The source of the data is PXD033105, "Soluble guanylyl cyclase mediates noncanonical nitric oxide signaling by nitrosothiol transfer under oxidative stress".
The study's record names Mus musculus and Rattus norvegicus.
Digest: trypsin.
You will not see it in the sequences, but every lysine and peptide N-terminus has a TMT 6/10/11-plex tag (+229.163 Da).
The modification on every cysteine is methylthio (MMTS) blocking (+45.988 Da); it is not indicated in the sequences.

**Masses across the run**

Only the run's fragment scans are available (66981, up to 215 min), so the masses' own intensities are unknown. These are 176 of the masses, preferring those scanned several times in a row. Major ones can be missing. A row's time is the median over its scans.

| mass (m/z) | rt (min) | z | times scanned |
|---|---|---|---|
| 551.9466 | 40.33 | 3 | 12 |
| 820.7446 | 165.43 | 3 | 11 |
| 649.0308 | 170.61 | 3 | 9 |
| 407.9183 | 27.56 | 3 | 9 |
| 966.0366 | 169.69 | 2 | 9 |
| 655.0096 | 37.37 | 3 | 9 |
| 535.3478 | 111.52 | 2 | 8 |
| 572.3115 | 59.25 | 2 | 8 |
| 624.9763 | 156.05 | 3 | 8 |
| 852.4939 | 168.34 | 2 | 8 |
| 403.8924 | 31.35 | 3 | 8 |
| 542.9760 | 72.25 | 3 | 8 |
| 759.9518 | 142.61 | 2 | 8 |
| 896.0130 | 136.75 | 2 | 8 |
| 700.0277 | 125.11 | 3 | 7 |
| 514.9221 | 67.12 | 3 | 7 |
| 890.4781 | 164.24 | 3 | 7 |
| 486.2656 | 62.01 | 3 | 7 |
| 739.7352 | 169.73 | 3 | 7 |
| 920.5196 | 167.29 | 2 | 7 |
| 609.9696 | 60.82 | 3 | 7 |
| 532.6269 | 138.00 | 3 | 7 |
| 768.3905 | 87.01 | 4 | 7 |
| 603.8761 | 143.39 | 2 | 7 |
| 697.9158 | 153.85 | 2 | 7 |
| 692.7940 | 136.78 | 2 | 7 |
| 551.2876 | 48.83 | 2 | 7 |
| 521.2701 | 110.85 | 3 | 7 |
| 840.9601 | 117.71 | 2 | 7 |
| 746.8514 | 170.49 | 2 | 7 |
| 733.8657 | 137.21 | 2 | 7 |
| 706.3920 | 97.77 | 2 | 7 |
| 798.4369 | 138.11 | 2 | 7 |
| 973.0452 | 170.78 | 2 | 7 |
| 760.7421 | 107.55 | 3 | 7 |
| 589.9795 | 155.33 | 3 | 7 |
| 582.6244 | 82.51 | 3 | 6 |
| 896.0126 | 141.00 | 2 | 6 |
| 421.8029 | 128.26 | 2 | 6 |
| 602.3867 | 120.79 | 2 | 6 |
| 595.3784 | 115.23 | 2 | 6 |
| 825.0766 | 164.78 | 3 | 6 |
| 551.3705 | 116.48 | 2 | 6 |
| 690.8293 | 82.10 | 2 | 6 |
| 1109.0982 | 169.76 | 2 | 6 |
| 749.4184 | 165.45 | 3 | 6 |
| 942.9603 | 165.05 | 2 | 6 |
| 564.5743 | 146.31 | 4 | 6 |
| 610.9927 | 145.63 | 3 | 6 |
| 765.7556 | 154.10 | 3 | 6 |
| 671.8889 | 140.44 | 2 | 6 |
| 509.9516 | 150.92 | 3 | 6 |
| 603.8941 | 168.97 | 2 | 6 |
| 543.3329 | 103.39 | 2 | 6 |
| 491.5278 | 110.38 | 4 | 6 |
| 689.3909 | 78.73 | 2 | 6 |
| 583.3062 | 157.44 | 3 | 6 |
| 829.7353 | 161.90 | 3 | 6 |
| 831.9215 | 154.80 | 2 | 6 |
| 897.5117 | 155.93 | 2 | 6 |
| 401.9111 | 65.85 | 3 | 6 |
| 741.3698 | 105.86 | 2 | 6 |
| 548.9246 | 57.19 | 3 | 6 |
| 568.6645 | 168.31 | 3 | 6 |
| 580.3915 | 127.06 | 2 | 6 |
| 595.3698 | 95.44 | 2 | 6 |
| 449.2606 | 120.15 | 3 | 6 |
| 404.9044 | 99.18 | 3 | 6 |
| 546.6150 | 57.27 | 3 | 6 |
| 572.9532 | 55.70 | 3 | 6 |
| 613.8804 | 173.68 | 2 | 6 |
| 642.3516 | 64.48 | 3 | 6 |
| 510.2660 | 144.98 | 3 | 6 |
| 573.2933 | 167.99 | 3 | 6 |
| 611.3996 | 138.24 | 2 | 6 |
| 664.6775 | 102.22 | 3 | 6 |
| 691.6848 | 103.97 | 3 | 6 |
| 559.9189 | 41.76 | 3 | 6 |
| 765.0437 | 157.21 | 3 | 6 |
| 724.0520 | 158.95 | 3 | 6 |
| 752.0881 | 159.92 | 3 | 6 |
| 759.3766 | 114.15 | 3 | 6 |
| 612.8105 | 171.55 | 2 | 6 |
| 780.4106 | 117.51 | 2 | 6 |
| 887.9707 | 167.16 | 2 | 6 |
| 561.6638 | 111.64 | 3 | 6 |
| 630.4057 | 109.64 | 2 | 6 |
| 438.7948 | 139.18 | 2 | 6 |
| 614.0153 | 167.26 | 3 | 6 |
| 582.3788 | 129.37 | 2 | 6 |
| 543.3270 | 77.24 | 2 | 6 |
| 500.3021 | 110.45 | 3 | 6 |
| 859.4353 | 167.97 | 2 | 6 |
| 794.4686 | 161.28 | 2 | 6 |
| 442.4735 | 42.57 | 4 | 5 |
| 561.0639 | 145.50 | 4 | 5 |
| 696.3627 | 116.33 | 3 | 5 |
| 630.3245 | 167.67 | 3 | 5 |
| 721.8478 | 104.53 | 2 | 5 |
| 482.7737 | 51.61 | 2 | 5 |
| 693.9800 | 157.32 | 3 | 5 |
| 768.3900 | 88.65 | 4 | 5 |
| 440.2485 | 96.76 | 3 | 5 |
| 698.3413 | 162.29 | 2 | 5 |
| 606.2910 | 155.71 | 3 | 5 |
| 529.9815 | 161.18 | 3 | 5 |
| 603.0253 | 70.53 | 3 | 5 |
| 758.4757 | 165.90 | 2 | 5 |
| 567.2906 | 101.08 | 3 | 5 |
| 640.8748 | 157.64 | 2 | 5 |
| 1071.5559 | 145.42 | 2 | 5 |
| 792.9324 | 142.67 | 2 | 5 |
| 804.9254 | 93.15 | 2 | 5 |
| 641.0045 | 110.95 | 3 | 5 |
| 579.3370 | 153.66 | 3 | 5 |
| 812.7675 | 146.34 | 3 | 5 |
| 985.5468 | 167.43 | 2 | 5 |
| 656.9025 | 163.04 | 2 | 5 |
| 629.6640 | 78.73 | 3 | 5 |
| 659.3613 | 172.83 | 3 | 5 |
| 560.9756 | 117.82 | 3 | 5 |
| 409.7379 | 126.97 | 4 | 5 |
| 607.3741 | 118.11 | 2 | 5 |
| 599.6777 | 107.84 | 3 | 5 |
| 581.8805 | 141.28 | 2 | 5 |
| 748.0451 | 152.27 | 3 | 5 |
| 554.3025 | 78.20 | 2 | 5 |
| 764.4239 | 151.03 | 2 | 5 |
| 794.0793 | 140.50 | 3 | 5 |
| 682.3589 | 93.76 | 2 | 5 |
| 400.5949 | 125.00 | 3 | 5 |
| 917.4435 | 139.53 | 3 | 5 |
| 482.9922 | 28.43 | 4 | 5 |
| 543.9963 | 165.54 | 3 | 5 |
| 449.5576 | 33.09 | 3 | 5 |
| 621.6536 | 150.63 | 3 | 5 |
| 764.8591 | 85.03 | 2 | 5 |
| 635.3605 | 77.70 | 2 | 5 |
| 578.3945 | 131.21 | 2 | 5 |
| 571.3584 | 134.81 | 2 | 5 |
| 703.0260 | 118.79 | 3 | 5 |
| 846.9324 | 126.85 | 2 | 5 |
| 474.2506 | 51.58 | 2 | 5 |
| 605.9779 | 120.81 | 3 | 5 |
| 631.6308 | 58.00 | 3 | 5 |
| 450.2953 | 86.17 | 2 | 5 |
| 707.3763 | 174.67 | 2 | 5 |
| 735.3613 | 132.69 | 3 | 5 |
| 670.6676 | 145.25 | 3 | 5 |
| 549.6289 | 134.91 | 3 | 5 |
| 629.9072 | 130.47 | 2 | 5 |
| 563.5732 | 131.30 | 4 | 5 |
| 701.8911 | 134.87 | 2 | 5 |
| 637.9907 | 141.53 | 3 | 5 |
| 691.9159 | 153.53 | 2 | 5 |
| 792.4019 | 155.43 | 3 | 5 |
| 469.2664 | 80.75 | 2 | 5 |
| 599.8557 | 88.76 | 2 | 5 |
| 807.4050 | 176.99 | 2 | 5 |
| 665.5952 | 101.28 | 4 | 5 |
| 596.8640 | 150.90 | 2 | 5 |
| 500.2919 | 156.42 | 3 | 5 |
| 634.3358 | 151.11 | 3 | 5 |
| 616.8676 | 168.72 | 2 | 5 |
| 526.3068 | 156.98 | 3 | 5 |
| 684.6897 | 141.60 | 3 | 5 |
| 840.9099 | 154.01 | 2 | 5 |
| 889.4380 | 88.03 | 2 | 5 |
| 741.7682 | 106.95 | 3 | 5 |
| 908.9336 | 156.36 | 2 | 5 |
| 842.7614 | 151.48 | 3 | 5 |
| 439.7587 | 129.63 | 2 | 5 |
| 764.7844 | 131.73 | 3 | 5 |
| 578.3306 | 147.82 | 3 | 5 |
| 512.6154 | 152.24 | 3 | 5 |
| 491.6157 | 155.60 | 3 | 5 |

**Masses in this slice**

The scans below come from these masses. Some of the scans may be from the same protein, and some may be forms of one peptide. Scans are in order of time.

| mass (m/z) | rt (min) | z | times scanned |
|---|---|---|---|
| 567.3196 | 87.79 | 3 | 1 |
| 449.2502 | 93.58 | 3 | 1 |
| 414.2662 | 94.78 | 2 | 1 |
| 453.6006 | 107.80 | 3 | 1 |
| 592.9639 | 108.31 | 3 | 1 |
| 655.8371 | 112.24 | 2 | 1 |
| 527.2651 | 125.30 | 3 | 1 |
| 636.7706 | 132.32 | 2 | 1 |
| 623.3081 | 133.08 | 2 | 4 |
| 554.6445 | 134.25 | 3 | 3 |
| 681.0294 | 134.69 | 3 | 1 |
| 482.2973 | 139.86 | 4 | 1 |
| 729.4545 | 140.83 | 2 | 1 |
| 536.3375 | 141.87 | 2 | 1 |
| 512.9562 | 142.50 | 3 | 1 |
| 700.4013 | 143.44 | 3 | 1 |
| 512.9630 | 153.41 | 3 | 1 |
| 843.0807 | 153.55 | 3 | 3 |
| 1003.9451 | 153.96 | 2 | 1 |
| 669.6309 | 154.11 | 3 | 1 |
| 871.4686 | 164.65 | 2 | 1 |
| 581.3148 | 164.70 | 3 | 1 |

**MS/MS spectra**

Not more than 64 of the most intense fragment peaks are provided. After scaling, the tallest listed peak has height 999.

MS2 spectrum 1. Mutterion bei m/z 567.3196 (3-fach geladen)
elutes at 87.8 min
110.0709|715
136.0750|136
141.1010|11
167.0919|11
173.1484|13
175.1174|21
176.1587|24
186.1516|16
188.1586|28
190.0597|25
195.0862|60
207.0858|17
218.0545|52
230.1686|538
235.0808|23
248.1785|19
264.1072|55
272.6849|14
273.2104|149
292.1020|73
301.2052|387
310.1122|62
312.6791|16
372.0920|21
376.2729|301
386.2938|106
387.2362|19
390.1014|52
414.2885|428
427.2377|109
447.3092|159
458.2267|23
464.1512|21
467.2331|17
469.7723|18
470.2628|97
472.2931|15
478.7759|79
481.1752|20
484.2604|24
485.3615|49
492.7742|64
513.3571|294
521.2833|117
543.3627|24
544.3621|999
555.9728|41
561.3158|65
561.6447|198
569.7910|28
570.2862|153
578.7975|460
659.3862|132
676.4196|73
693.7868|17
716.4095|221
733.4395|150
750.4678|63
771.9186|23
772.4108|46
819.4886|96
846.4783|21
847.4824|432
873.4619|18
Putative peptide: ALVYGNHGDPAK (prob. 99%)
Protein: Enoyl-[acyl-carrier-protein] reductase, mitochondrial (Mecr, Q9Z311, Rattus norvegicus)
Interpreted peaks: 376.2729 is y1; 447.3092 is y2; 544.3621 is y3; 272.6849 is y3(2+); 659.3862 is y4; 716.4095 is y5; 427.2377 is y6(2+); 484.2604 is y7(2+); 301.2052 is b1; 414.2885 is b2; 513.3571 is b3; 676.4196 is b4; 733.4395 is b5; 847.4824 is b6; 492.7742 is b7(2+); 521.2833 is b8(2+); 578.7975 is b9(2+); 569.7910 is b9-H2O(2+); 570.2862 is b9-NH3(2+); 273.2104 is a1; 386.2938 is a2; 485.3615 is a3; 819.4886 is a6; 561.3158 is precursor-H2O(3+); 561.6447 is precursor-NH3(3+); 167.0919 is HG-CO internal; 195.0862 is HG internal; 310.1122 is HGD internal; 110.0709 is imm(H); 136.0750 is imm(Y); 230.1686 is cleaved tag

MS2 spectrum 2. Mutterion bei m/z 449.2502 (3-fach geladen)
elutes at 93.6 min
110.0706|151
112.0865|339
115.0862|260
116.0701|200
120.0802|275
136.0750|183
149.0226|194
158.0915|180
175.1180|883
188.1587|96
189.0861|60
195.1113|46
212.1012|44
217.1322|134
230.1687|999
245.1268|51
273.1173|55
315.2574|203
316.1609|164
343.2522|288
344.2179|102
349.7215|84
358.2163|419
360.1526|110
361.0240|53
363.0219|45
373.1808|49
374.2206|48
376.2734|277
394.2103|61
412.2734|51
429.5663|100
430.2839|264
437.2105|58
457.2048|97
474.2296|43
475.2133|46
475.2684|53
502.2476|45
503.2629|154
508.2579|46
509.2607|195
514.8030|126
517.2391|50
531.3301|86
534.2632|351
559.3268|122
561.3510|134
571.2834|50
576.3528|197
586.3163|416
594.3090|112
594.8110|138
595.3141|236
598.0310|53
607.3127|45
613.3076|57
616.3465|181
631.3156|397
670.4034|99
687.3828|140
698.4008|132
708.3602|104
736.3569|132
Putative peptide: LSERPPFDR (prob. 99%)
Protein: Rho GTPase-activating protein 18 (Arhgap18, A6JPF6, Rattus norvegicus)
Interpreted peaks: 175.1180 is y1; 437.2105 is y3; 534.2632 is y4; 631.3156 is y5; 316.1609 is y5(2+); 394.2103 is y6(2+); 502.2476 is y8(2+); 343.2522 is b1; 430.2839 is b2; 559.3268 is b3; 358.2163 is b4(2+); 586.3163 is b8(2+); 158.0915 is y1-NH3; 273.1173 is y2-NH3; 517.2391 is y4-NH3; 613.3076 is y5-H2O; 412.2734 is b2-H2O; 698.4008 is b4-NH3; 315.2574 is a1; 531.3301 is a3; 195.1113 is PP internal; 217.1322 is PF-CO internal; 245.1268 is PF internal; 360.1526 is PFD internal; 373.1808 is SER internal; 457.2048 is PPFD internal; 112.0865 is imm(R-NH3); 120.0802 is imm(F); 230.1687 is cleaved tag

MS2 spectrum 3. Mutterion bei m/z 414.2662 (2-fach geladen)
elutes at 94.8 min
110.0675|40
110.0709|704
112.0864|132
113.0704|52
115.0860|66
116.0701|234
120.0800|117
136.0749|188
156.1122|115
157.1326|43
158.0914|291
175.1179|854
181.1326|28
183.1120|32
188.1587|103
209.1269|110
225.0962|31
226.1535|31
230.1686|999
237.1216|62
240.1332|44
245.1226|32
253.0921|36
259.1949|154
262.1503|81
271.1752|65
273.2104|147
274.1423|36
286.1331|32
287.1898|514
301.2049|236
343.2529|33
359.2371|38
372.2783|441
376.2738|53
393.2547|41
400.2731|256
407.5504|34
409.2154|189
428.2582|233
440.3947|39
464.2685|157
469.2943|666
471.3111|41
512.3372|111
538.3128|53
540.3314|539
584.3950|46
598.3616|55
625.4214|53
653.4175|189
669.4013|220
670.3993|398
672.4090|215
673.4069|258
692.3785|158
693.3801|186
Putative peptide: no confident match

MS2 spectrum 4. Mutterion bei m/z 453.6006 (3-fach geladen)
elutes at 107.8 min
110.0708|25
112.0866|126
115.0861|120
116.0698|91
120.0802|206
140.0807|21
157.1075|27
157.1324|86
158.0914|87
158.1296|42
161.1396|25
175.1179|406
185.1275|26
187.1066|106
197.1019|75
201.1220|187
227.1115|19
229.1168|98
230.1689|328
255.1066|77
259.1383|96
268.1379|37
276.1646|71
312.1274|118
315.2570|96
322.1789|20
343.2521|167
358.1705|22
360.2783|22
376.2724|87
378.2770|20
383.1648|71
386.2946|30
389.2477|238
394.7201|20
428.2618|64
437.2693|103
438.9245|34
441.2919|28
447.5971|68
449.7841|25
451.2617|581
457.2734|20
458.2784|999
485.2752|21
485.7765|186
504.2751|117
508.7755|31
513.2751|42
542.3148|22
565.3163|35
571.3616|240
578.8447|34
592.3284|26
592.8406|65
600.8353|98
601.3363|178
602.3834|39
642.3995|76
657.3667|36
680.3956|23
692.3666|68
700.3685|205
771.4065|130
Putative peptide: LDIAGRDITR (prob. 99%)
Protein: Actin-related protein 2 (Actr2, Q5M7U6, Rattus norvegicus)
Interpreted peaks: 175.1179 is y1; 276.1646 is y2; 389.2477 is y3; 504.2751 is y4; 394.7201 is y7(2+); 451.2617 is y8(2+); 508.7755 is y9(2+); 343.2521 is b1; 458.2784 is b2; 571.3616 is b3; 642.3995 is b4; 428.2618 is b6(2+); 485.7765 is b7(2+); 542.3148 is b8(2+); 592.8406 is b9(2+); 157.1075 is y1-H2O; 158.0914 is y1-NH3; 259.1383 is y2-NH3; 322.1789 is y5-NH3(2+); 700.3685 is y6-NH3; 771.4065 is y7-NH3; 315.2570 is a1; 447.5971 is precursor-H2O(3+); 157.1324 is IA-CO internal; 185.1275 is IA internal; 201.1220 is DI-CO internal; 229.1168 is DI internal; 112.0866 is imm(R-NH3); 230.1689 is cleaved tag

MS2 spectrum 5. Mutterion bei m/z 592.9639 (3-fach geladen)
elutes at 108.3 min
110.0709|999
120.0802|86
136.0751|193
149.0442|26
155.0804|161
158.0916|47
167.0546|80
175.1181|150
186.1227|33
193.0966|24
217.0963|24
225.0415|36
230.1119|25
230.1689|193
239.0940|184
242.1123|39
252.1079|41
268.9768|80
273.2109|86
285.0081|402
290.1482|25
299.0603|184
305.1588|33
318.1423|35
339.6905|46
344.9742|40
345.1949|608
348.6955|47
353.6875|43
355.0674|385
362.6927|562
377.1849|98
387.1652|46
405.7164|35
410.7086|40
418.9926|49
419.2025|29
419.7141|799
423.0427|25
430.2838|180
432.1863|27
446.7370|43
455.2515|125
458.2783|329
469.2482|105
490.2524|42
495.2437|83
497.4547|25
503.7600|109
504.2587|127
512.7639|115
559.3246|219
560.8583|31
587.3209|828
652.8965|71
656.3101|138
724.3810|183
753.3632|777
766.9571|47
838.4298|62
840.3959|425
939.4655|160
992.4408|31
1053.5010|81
Putative peptide: DLEHNVSPGYNFR (prob. 99%)
Protein: P2X purinoceptor 4 (P2rx4, P51577, Rattus norvegicus)
Interpreted peaks: 175.1181 is y1; 656.3101 is y5; 753.3632 is y6; 377.1849 is y6(2+); 840.3959 is y7; 939.4655 is y8; 1053.5010 is y9; 345.1949 is b1; 458.2783 is b2; 587.3209 is b3; 724.3810 is b4; 362.6927 is b4(2+); 419.7141 is b5(2+); 469.2482 is b6(2+); 512.7639 is b7(2+); 158.0916 is y1-NH3; 305.1588 is y2-NH3; 419.2025 is y3-NH3; 353.6875 is b4-H2O(2+); 410.7086 is b5-H2O(2+); 503.7600 is b7-H2O(2+); 430.2838 is a2; 559.3246 is a3; 155.0804 is PG internal; 242.1123 is SPG internal; 252.1079 is HN internal; 318.1423 is PGY internal; 432.1863 is PGYN internal; 110.0709 is imm(H); 120.0802 is imm(F); 136.0751 is imm(Y); 230.1689 is cleaved tag; 504.2587 is b7-H2O(2+) iso1

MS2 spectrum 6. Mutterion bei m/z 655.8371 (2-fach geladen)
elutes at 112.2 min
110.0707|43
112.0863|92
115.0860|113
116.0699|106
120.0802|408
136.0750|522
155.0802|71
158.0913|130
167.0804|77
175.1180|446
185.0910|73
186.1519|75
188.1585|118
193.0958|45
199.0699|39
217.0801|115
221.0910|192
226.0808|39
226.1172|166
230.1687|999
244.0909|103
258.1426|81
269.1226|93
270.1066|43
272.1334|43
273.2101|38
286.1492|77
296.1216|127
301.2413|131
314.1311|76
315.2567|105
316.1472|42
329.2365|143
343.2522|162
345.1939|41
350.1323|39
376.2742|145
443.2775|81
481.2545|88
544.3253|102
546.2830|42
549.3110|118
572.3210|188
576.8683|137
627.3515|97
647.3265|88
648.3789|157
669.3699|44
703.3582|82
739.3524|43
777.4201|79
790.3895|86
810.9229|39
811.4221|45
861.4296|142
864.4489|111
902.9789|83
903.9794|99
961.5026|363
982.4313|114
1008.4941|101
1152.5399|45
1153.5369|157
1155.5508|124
Putative peptide: VNEMSAFQR (prob. 99%)
Protein: Fatty acid CoA ligase Acsl3 (Acsl3, Q63151, Rattus norvegicus)
Interpreted peaks: 175.1180 is y1; 739.3524 is y6; 982.4313 is y8; 329.2365 is b1; 443.2775 is b2; 572.3210 is b3; 703.3582 is b4; 790.3895 is b5; 861.4296 is b6; 1008.4941 is b7; 158.0913 is y1-NH3; 286.1492 is y2-NH3; 301.2413 is a1; 544.3253 is a3; 647.3265 is precursor-NH3(2+); 112.0863 is imm(R-NH3); 120.0802 is imm(F); 230.1687 is cleaved tag

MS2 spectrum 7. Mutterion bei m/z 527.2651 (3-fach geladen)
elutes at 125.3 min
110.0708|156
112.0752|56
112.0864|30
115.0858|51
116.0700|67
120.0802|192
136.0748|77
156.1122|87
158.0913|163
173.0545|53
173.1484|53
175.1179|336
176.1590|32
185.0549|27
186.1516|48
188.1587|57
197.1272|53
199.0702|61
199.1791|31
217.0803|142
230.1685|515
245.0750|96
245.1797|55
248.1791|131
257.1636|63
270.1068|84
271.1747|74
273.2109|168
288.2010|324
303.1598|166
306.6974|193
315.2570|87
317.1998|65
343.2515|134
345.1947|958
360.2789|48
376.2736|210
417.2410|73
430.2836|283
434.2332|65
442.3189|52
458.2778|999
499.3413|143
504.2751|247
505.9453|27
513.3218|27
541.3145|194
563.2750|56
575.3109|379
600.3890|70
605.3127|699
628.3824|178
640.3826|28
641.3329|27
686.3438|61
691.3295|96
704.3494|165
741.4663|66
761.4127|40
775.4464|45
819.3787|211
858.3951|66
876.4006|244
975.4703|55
Putative peptide: DLM(+15.99)VGDEASELR (prob. 99%)
Protein: Actin-related protein 2 (Actr2, Q5M7U6, Rattus norvegicus)
Interpreted peaks: 175.1179 is y1; 288.2010 is y2; 417.2410 is y3; 504.2751 is y4; 575.3109 is y5; 704.3494 is y6; 819.3787 is y7; 876.4006 is y8; 975.4703 is y9; 345.1947 is b1; 458.2778 is b2; 605.3127 is b3; 158.0913 is y1-NH3; 271.1747 is y2-NH3; 686.3438 is y6-H2O; 858.3951 is y8-H2O; 541.3145 is b3-CH4SO; 640.3826 is b4-CH4SO; 317.1998 is a1; 430.2836 is a2; 173.0545 is GD internal; 199.0702 is SE-H2O internal; 217.0803 is SE internal; 245.0750 is DE internal; 112.0864 is imm(R-NH3); 230.1685 is cleaved tag
Likely also present: LVGEIM(+15.99)QETGTR, charge 3, m/z 526.95; its peaks: 434.2332 is y4; 442.3189 is b2; 499.3413 is b3; 563.2750 is y5; 628.3824 is b4; 691.3295 is y6; 741.4663 is b5

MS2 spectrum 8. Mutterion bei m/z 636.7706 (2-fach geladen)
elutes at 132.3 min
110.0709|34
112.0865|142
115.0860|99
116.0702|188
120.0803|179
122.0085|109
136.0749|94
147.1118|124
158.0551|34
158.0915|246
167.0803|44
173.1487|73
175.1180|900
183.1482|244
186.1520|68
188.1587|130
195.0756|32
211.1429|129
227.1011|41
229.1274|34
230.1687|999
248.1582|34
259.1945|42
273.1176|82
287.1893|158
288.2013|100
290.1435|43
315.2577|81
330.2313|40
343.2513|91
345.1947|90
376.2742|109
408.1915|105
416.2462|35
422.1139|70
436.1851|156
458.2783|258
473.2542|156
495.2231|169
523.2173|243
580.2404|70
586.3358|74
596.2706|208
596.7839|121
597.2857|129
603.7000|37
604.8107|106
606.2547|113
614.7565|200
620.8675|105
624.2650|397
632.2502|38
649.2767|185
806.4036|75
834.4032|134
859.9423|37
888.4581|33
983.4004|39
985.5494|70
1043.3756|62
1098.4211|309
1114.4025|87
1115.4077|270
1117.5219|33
Putative peptide: GCSTPLCDR (prob. 99%)
Protein: Fatty acid CoA ligase Acsl3 (Acsl3, Q63151, Rattus norvegicus)
Interpreted peaks: 175.1180 is y1; 290.1435 is y2; 649.2767 is y5; 287.1893 is b1; 436.1851 is b2; 523.2173 is b3; 624.2650 is b4; 834.4032 is b6; 983.4004 is b7; 1098.4211 is b8; 158.0915 is y1-NH3; 273.1176 is y2-NH3; 422.1139 is y3-NH3; 632.2502 is y5-NH3; 606.2547 is b4-H2O; 259.1945 is a1; 408.1915 is a2; 495.2231 is a3; 596.2706 is a4; 806.4036 is a6; 112.0865 is imm(R-NH3); 230.1687 is cleaved tag

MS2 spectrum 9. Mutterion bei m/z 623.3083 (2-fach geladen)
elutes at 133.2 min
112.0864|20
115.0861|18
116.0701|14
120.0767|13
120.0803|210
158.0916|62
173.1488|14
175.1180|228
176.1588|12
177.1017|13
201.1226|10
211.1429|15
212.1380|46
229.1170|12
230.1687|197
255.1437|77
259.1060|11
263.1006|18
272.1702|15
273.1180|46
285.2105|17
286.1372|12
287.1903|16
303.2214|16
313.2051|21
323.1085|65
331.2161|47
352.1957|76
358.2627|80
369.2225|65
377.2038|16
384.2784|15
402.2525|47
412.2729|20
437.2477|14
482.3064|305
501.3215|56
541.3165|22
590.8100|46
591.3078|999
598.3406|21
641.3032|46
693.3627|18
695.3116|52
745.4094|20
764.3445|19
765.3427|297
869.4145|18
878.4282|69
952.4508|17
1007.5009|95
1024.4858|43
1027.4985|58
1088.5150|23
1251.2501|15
Putative peptide: unknown
Part of the spectrum fits: TAVCDIPPR, charge 2, m/z 623.82; its peaks: 175.1180 is y1; 272.1702 is y2; 369.2225 is y3; 402.2525 is b2; 482.3064 is y4; 501.3215 is b3; 765.3427 is b5; 878.4282 is b6

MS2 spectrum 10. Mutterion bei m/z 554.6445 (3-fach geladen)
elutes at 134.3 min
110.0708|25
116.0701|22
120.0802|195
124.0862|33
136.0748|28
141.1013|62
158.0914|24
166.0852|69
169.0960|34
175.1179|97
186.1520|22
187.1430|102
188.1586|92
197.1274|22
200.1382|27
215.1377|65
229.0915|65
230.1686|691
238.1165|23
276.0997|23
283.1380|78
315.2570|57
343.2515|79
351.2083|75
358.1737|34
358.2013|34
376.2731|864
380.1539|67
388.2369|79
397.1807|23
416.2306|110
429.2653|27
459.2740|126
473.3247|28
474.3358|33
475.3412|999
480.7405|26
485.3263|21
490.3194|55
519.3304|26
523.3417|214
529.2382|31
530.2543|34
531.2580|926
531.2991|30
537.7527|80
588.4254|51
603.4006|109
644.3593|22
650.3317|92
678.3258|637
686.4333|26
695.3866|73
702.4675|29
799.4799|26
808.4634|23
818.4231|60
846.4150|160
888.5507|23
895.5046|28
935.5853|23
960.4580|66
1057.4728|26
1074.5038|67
Putative peptide: GEDFPANNIVK (prob. 99%)
Protein: Translocon-associated protein subunit alpha (Ssr1, Q7TPJ0, Rattus norvegicus)
Interpreted peaks: 376.2731 is y1; 475.3412 is y2; 588.4254 is y3; 702.4675 is y4; 416.2306 is b2; 531.2580 is b3; 678.3258 is b4; 846.4150 is b6; 960.4580 is b7; 1074.5038 is b8; 799.4799 is y5-NH3; 1057.4728 is b8-NH3; 388.2369 is a2; 650.3317 is a4; 818.4231 is a6; 141.1013 is PA-CO internal; 169.0960 is PA internal; 229.0915 is NN internal; 283.1380 is PAN internal; 397.1807 is PANN internal; 120.0802 is imm(F); 230.1686 is cleaved tag

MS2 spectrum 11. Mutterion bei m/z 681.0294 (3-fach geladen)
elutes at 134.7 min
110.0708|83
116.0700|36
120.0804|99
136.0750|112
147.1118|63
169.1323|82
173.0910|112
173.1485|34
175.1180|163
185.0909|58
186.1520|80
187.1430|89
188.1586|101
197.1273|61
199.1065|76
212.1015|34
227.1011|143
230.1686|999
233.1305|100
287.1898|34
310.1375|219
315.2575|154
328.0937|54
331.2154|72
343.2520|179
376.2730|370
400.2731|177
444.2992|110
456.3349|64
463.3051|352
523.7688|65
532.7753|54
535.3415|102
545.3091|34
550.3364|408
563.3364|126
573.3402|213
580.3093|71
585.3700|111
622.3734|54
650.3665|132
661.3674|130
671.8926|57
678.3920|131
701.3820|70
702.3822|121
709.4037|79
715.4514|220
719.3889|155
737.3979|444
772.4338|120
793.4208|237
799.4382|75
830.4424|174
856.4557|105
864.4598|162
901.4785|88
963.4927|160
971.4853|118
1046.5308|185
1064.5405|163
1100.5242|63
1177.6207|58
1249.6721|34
Putative peptide: IGYSSPQ(+0.98)TLADQSSK (prob. 98%)
Protein: Fatty acid CoA ligase Acsl3 (Acsl3, Q63151, Rattus norvegicus)
Interpreted peaks: 376.2730 is y1; 463.3051 is y2; 550.3364 is y3; 678.3920 is y4; 793.4208 is y5; 864.4598 is y6; 343.2520 is b1; 400.2731 is b2; 563.3364 is b3; 650.3665 is b4; 737.3979 is b5; 963.4927 is b7; 1064.5405 is b8; 1177.6207 is b9; 661.3674 is y4-NH3; 719.3889 is b5-H2O; 1046.5308 is b8-H2O; 315.2575 is a1; 535.3415 is a3; 622.3734 is a4; 709.4037 is a5; 185.0909 is SP internal; 199.1065 is PQ(+0.98)-CO internal; 227.1011 is PQ(+0.98) internal; 136.0750 is imm(Y); 230.1686 is cleaved tag

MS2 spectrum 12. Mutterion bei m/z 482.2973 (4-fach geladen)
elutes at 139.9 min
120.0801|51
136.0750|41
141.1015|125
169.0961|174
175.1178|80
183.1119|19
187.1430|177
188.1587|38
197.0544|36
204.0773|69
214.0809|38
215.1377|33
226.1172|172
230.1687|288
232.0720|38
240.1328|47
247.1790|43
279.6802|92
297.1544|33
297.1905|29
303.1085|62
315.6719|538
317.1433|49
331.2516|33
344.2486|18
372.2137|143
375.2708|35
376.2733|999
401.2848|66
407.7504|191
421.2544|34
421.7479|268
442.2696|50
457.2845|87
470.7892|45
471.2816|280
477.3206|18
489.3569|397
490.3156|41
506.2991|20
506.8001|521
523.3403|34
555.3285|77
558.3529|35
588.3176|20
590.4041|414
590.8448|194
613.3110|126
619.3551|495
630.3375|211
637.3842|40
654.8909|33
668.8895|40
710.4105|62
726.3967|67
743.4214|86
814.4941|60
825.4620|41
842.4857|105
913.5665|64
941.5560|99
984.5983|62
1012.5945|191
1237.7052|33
Putative peptide: REDLVVAPAGVTLK (prob. 99%)
Protein: Inosine-5'-monophosphate dehydrogenase 2 (Impdh2, E9PU28, Rattus norvegicus)
Interpreted peaks: 376.2733 is y1; 489.3569 is y2; 590.4041 is y3; 630.3375 is b3; 315.6719 is b3(2+); 743.4214 is b4; 372.2137 is b4(2+); 842.4857 is b5; 421.7479 is b5(2+); 941.5560 is b6; 471.2816 is b6(2+); 1012.5945 is b7; 506.8001 is b7(2+); 555.3285 is b8(2+); 590.8448 is b9(2+); 1237.7052 is b10; 619.3551 is b10(2+); 668.8895 is b11(2+); 613.3110 is b3-NH3; 726.3967 is b4-NH3; 825.4620 is b5-NH3; 710.4105 is b12-H2O(2+); 814.4941 is a5; 913.5665 is a6; 984.5983 is a7; 141.1015 is AP-CO internal; 169.0961 is AP internal; 187.1430 is TL-CO internal; 215.1377 is TL internal; 226.1172 is PAG internal; 240.1328 is APA internal; 297.1544 is APAG internal; 230.1687 is cleaved tag

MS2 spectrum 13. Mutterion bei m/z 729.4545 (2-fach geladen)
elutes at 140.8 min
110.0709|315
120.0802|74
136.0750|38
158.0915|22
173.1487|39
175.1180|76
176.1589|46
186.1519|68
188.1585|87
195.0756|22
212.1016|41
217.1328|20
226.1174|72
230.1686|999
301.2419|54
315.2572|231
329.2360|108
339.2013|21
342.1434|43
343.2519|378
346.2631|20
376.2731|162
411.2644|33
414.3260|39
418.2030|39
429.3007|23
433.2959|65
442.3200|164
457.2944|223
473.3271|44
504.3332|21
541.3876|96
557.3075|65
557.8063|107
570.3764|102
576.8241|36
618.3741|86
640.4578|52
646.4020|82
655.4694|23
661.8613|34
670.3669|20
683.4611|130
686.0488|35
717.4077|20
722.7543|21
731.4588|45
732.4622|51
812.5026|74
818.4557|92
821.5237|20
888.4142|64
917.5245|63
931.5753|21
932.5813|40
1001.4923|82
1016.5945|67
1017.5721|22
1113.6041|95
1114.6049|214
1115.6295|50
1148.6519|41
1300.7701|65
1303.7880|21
Putative peptide: LVVVGDGGVGK (prob. 99%)
Protein: Ras-related protein M-Ras (Mras, P97538, Rattus norvegicus)
Interpreted peaks: 376.2731 is y1; 433.2959 is y2; 646.4020 is y5; 818.4557 is y7; 917.5245 is y8; 1016.5945 is y9; 343.2519 is b1; 442.3200 is b2; 541.3876 is b3; 640.4578 is b4; 812.5026 is b6; 315.2572 is a1; 414.3260 is a2; 230.1686 is cleaved tag

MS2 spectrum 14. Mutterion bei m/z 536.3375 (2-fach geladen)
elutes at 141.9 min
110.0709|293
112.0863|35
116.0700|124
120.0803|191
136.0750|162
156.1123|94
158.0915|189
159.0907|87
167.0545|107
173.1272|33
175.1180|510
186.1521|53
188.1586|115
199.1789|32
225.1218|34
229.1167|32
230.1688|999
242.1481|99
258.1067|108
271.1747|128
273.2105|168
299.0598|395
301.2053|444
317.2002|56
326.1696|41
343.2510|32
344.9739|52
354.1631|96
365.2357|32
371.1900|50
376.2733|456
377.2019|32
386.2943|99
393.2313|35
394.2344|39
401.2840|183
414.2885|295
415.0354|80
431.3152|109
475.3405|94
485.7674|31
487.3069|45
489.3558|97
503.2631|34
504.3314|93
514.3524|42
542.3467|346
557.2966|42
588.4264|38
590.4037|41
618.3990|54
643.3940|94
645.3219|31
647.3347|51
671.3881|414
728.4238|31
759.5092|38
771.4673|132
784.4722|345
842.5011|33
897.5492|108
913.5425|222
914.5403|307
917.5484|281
Putative peptide: ALQEIIR (prob. 95%)
Protein: Sulfide:quinone oxidoreductase, mitochondrial (Sqor, Q9R112, Mus musculus) (or a close relative)
Interpreted peaks: 175.1180 is y1; 401.2840 is y3; 771.4673 is y6; 301.2053 is b1; 414.2885 is b2; 542.3467 is b3; 671.3881 is b4; 784.4722 is b5; 897.5492 is b6; 158.0915 is y1-NH3; 271.1747 is y2-NH3; 273.2105 is a1; 386.2943 is a2; 514.3524 is a3; 643.3940 is a4; 371.1900 is LQE internal; 112.0863 is imm(R-NH3); 230.1688 is cleaved tag

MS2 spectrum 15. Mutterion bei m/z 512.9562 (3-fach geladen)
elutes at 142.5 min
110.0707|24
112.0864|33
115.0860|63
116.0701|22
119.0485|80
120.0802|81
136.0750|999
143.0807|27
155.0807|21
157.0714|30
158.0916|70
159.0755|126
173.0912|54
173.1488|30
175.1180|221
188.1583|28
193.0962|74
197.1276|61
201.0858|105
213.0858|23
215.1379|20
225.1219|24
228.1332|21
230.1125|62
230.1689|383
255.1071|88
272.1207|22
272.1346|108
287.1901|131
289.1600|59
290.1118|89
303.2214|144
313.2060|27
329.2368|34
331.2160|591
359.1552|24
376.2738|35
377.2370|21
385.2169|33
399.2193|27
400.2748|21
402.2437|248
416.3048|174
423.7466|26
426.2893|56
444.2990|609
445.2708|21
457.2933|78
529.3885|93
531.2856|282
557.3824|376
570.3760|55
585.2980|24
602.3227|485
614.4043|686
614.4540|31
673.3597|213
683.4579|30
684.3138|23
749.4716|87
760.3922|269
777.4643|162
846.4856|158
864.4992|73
Putative peptide: TLIGYSAAELNR (prob. 99%)
Protein: GA-binding protein alpha chain (Gabpa, Q00422, Mus musculus)
Interpreted peaks: 175.1180 is y1; 289.1600 is y2; 402.2437 is y3; 531.2856 is y4; 602.3227 is y5; 673.3597 is y6; 760.3922 is y7; 331.2160 is b1; 444.2990 is b2; 557.3824 is b3; 614.4043 is b4; 777.4643 is b5; 864.4992 is b6; 158.0916 is y1-NH3; 272.1346 is y2-NH3; 385.2169 is y3-NH3; 585.2980 is y5-NH3; 426.2893 is b2-H2O; 846.4856 is b6-H2O; 303.2214 is a1; 416.3048 is a2; 529.3885 is a3; 749.4716 is a5; 115.0860 is AA-CO internal; 143.0807 is AA internal; 159.0755 is SA internal; 173.0912 is AE-CO internal; 201.0858 is AE internal; 228.1332 is LN internal; 230.1125 is SAA internal; 272.1207 is AAE internal; 359.1552 is SAAE internal; 112.0864 is imm(R-NH3); 136.0750 is imm(Y); 230.1689 is cleaved tag

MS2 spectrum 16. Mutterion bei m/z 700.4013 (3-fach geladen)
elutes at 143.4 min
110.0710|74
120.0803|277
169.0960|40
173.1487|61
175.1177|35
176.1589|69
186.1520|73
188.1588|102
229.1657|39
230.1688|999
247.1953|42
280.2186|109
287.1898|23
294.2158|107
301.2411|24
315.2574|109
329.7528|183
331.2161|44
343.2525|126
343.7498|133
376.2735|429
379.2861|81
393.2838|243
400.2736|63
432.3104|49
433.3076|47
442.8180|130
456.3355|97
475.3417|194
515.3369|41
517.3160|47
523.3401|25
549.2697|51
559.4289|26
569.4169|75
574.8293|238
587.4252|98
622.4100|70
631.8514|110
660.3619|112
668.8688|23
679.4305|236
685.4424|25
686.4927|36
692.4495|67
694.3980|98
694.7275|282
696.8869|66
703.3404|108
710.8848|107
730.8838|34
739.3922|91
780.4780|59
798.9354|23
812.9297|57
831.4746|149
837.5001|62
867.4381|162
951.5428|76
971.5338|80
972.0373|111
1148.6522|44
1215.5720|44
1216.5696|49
Putative peptide: KVVVCDNGTGFVK (prob. 99%)
Protein: Actin-related protein 2 (Actr2, Q5M7U6, Rattus norvegicus)
Interpreted peaks: 376.2735 is y1; 475.3417 is y2; 622.4100 is y3; 679.4305 is y4; 780.4780 is y5; 837.5001 is y6; 951.5428 is y7; 1215.5720 is y9; 587.4252 is b1; 294.2158 is b1(2+); 686.4927 is b2; 343.7498 is b2(2+); 393.2838 is b3(2+); 442.8180 is b4(2+); 517.3160 is b5(2+); 1148.6522 is b6; 574.8293 is b6(2+); 631.8514 is b7(2+); 660.3619 is b8(2+); 710.8848 is b9(2+); 739.3922 is b10(2+); 812.9297 is b11(2+); 730.8838 is b10-NH3(2+); 559.4289 is a1; 694.3980 is precursor-H2O(3+); 694.7275 is precursor-NH3(3+); 120.0803 is imm(F); 230.1688 is cleaved tag; 1216.5696 is y9 iso1

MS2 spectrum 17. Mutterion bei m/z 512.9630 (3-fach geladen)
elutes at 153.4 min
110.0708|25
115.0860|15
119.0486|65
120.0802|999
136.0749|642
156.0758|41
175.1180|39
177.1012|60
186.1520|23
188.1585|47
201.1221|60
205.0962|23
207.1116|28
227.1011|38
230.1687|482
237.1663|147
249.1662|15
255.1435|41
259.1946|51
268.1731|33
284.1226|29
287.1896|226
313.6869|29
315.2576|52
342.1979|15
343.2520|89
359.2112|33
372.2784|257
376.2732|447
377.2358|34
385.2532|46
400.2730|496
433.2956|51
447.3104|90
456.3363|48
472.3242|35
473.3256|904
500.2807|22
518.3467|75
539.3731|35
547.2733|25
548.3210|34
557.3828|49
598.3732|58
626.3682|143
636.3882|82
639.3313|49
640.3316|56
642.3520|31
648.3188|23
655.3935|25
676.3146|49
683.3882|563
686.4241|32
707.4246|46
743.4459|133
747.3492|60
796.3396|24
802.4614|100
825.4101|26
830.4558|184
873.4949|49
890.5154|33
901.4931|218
Putative peptide: GLPEGFAYPK (prob. 99%)
Protein: Sulfide:quinone oxidoreductase, mitochondrial (Sqor, Q9R112, Mus musculus)
Interpreted peaks: 376.2732 is y1; 473.3256 is y2; 237.1663 is y2(2+); 636.3882 is y3; 707.4246 is y4; 287.1896 is b1; 400.2730 is b2; 626.3682 is b4; 683.3882 is b5; 830.4558 is b6; 901.4931 is b7; 259.1946 is a1; 372.2784 is a2; 598.3732 is a4; 655.3935 is a5; 802.4614 is a6; 873.4949 is a7; 177.1012 is GF-CO internal; 205.0962 is GF internal; 227.1011 is PE internal; 284.1226 is PEG internal; 120.0802 is imm(F); 136.0749 is imm(Y); 230.1687 is cleaved tag
Likely also present: IITEGFEAAK, charge 3, m/z 512.97; its peaks: 447.3104 is y2; 456.3363 is b2; 518.3467 is y3; 557.3828 is b3; 686.4241 is b4; 743.4459 is b5; 890.5154 is b6

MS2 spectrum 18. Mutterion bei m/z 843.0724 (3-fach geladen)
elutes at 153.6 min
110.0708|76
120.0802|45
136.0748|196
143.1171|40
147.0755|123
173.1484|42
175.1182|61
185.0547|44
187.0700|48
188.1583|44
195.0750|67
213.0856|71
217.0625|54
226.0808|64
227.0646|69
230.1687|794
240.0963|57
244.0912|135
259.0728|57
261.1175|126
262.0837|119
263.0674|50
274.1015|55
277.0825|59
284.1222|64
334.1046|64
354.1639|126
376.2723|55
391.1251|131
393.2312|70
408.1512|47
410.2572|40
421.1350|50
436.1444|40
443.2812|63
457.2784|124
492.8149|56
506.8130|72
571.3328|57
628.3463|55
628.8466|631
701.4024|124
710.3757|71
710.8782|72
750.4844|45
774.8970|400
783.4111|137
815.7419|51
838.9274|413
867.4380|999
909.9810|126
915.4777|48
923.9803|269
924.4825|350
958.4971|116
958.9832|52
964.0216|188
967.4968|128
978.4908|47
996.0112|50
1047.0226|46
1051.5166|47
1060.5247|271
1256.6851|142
Putative peptide: YKYVEDYEQGLSGEM(+15.99)NQ (prob. 99%)
Protein: P2X purinoceptor 4 (P2rx4, P51577, Rattus norvegicus)
Interpreted peaks: 147.0755 is y1; 261.1175 is y2; 408.1512 is y3; 393.2312 is b1; 750.4844 is b2; 457.2784 is b3(2+); 506.8130 is b4(2+); 571.3328 is b5(2+); 1256.6851 is b6; 628.8466 is b6(2+); 710.3757 is b7(2+); 774.8970 is b8(2+); 838.9274 is b9(2+); 867.4380 is b10(2+); 923.9803 is b11(2+); 967.4968 is b12(2+); 996.0112 is b13(2+); 1060.5247 is b14(2+); 244.0912 is y2-NH3; 391.1251 is y3-NH3; 958.4971 is b12-H2O(2+); 958.9832 is b12-NH3(2+); 1051.5166 is b14-H2O(2+); 187.0700 is GE internal; 259.0728 is EM(+15.99)-H2O internal; 262.0837 is M(+15.99)N internal; 274.1015 is SGE internal; 277.0825 is EM(+15.99) internal; 334.1046 is GEM(+15.99) internal; 421.1350 is SGEM(+15.99) internal; 136.0748 is imm(Y); 230.1687 is cleaved tag; 710.8782 is b7(2+) iso1; 924.4825 is b11(2+) iso1

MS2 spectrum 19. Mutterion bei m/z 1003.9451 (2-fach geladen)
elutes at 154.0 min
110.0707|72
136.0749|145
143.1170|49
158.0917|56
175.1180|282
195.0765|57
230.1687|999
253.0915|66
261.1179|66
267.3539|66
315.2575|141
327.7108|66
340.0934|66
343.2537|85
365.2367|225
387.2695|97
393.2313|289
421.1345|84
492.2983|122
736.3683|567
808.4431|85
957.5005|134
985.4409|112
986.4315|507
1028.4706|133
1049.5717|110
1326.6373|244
Against scan 18, this peptide measures about 520.32 Da lighter. Recurring here: that scan's b1 and y2. Shifted by that mass: that scan's b6 to 736.3683 (b4 here).
Putative peptide: YVEDYEQGLSGEM(+15.99)NQ (prob. 90%)
Protein: P2X purinoceptor 4 (P2rx4, P51577, Rattus norvegicus)
Interpreted peaks: 261.1179 is y2; 393.2313 is b1; 492.2983 is b2; 736.3683 is b4; 1028.4706 is b6; 1326.6373 is b9; 365.2367 is a1; 421.1345 is SGEM(+15.99) internal; 136.0749 is imm(Y); 230.1687 is cleaved tag

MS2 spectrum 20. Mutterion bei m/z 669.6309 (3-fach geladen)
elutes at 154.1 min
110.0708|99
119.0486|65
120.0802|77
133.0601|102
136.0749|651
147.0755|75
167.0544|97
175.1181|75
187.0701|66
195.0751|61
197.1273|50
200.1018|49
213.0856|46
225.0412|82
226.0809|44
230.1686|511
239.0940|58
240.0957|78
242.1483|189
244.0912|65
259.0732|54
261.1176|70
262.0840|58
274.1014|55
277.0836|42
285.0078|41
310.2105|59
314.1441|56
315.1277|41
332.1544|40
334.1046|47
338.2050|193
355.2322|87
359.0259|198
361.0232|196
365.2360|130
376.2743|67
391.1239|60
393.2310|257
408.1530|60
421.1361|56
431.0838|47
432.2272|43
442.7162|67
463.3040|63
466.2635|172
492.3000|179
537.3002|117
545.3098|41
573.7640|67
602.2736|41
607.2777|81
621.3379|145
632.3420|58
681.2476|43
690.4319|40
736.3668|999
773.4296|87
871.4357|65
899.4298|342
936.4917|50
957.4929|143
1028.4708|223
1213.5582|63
Same neutral mass as scan 19, at another charge and at about the same time. Recurring here: scan 19's b1, b2, b4, b6 and y2.
Putative peptide: YVEDYEQGLSGEM(+15.99)NQ (prob. 99%)
Protein: P2X purinoceptor 4 (P2rx4, P51577, Rattus norvegicus)
Interpreted peaks: 147.0755 is y1; 261.1176 is y2; 408.1530 is y3; 681.2476 is y6; 393.2310 is b1; 492.3000 is b2; 621.3379 is b3; 736.3668 is b4; 899.4298 is b5; 1028.4708 is b6; 1213.5582 is b8; 244.0912 is y2-NH3; 391.1239 is y3-NH3; 365.2360 is a1; 871.4357 is a5; 187.0701 is GE internal; 259.0732 is EM(+15.99)-H2O internal; 262.0840 is M(+15.99)N internal; 274.1014 is SGE internal; 277.0836 is EM(+15.99) internal; 315.1277 is EQG internal; 334.1046 is GEM(+15.99) internal; 421.1361 is SGEM(+15.99) internal; 136.0749 is imm(Y); 230.1686 is cleaved tag

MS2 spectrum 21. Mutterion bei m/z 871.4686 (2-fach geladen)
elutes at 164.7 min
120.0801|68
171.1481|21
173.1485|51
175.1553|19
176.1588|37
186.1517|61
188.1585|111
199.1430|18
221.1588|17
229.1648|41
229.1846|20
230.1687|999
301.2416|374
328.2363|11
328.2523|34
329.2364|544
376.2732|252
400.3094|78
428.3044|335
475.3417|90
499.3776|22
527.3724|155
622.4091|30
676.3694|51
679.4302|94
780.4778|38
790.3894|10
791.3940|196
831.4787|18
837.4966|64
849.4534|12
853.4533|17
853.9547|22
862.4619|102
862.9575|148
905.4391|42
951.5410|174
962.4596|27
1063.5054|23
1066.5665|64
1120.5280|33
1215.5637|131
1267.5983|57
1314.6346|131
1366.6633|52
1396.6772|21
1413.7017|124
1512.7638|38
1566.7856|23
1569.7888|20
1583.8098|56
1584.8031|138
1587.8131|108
Compared with scan 16, the neutral mass is about 357.26 Da lighter. Recurring here: that scan's y1, y2, y3, y4, y5, y6, y7 and y9. Moved by the same mass: scan 16's b2 to 329.2364 (b1 here), b6 to 791.3940 (b5 here).
Putative peptide: VVVCDNGTGFVK (prob. 99%)
Protein: Actin-related protein 2 (Actr2, Q5M7U6, Rattus norvegicus)
Interpreted peaks: 376.2732 is y1; 475.3417 is y2; 622.4091 is y3; 679.4302 is y4; 780.4778 is y5; 837.4966 is y6; 951.5410 is y7; 1066.5665 is y8; 1215.5637 is y9; 1314.6346 is y10; 1413.7017 is y11; 329.2364 is b1; 428.3044 is b2; 527.3724 is b3; 676.3694 is b4; 791.3940 is b5; 905.4391 is b6; 962.4596 is b7; 1063.5054 is b8; 1120.5280 is b9; 1267.5983 is b10; 1366.6633 is b11; 1396.6772 is y11-NH3; 301.2416 is a1; 400.3094 is a2; 499.3776 is a3; 862.4619 is precursor-H2O(2+); 862.9575 is precursor-NH3(2+); 171.1481 is VV-CO internal; 199.1430 is VV internal; 120.0801 is imm(F); 230.1687 is cleaved tag

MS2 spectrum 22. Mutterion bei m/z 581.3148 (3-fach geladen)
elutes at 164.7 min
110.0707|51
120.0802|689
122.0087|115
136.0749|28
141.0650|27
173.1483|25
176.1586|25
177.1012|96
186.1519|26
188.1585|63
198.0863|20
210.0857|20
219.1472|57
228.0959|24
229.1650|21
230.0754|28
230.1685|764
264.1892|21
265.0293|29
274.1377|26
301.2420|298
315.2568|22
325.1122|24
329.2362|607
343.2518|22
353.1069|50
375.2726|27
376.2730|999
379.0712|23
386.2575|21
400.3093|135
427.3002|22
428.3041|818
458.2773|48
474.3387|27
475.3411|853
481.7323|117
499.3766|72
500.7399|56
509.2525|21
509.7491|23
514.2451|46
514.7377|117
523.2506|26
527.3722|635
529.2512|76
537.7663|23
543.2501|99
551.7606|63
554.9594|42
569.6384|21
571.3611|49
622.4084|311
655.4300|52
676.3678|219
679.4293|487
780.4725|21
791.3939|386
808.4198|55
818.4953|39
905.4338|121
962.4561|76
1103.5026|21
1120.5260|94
Same neutral mass as scan 21, at another charge and at about the same time. The peaks in common include that scan's b6, b7, b9, y1, y2, y3, y4 and y5.
Putative peptide: VVVCDNGTGFVK (prob. 99%)
Protein: Actin-related protein 2 (Actr2, Q5M7U6, Rattus norvegicus)
Interpreted peaks: 376.2730 is y1; 475.3411 is y2; 622.4084 is y3; 679.4293 is y4; 780.4725 is y5; 329.2362 is b1; 428.3041 is b2; 527.3722 is b3; 676.3678 is b4; 791.3939 is b5; 905.4338 is b6; 962.4561 is b7; 1120.5260 is b9; 1103.5026 is b9-NH3; 301.2420 is a1; 400.3093 is a2; 499.3766 is a3; 230.0754 is DN internal; 265.0293 is CD internal; 379.0712 is CDN internal; 120.0802 is imm(F); 230.1685 is cleaved tag

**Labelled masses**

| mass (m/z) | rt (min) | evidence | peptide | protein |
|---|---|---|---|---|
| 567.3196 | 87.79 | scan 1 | ALVYGNHGDPAK | Mecr |
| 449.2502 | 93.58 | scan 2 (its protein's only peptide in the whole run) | LSERPPFDR | Arhgap18 (rests on one peptide) |
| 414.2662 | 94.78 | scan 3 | unknown | - |
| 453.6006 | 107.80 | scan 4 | LDIAGRDITR | Actr2 |
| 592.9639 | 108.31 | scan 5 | DLEHNVSPGYNFR | P2rx4 |
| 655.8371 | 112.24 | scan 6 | VNEMSAFQR | Acsl3 |
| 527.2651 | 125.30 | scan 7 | DLM(+15.99)VGDEASELR | Actr2 |
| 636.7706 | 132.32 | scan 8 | GCSTPLCDR | Acsl3 |
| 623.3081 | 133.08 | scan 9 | unknown | - |
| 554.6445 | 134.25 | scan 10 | GEDFPANNIVK | Ssr1 |
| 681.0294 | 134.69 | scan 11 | IGYSSPQ(+0.98)TLADQSSK | Acsl3 |
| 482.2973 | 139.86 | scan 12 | REDLVVAPAGVTLK | Impdh2 |
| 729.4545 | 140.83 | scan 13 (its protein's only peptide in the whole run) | LVVVGDGGVGK | Mras (rests on one peptide) |
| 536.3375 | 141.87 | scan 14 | ALQEIIR | Sqor (or a close relative) |
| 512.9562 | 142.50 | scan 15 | TLIGYSAAELNR | Gabpa |
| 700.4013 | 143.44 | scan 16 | KVVVCDNGTGFVK | Actr2 |
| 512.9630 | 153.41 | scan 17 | GLPEGFAYPK | Sqor |
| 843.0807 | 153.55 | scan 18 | YKYVEDYEQGLSGEM(+15.99)NQ | P2rx4 |
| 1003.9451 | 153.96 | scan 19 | YVEDYEQGLSGEM(+15.99)NQ | P2rx4 |
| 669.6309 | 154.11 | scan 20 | YVEDYEQGLSGEM(+15.99)NQ | P2rx4 |
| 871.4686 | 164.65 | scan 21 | VVVCDNGTGFVK | Actr2 |
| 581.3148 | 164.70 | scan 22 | VVVCDNGTGFVK | Actr2 |

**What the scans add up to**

- Scans 4, 7, 16, 21 and 22: 4 peptides of Actin-related protein 2 (Actr2, Q5M7U6, Rattus norvegicus). These scans cover residues 7-19, 54-65 and 182-191 of its 394 residues.
- Scans 5, 18, 19 and 20: 3 peptides of P2X purinoceptor 4 (P2rx4, P51577, Rattus norvegicus). These scans cover residues 283-295 and 372-388 of its 388 residues.
- Scans 6, 8 and 11: 3 peptides of Fatty acid CoA ligase Acsl3 (Acsl3, Q63151, Rattus norvegicus). These scans cover residues 349-363, 398-406 and 423-431 of its 720 residues.
- Scans 14 and 17: 2 peptides of Sulfide:quinone oxidoreductase, mitochondrial (Sqor, Q9R112, Mus musculus). These scans cover residues 156-165 and 245-251 of its 450 residues. 1 of the peptides could also come from a close relative.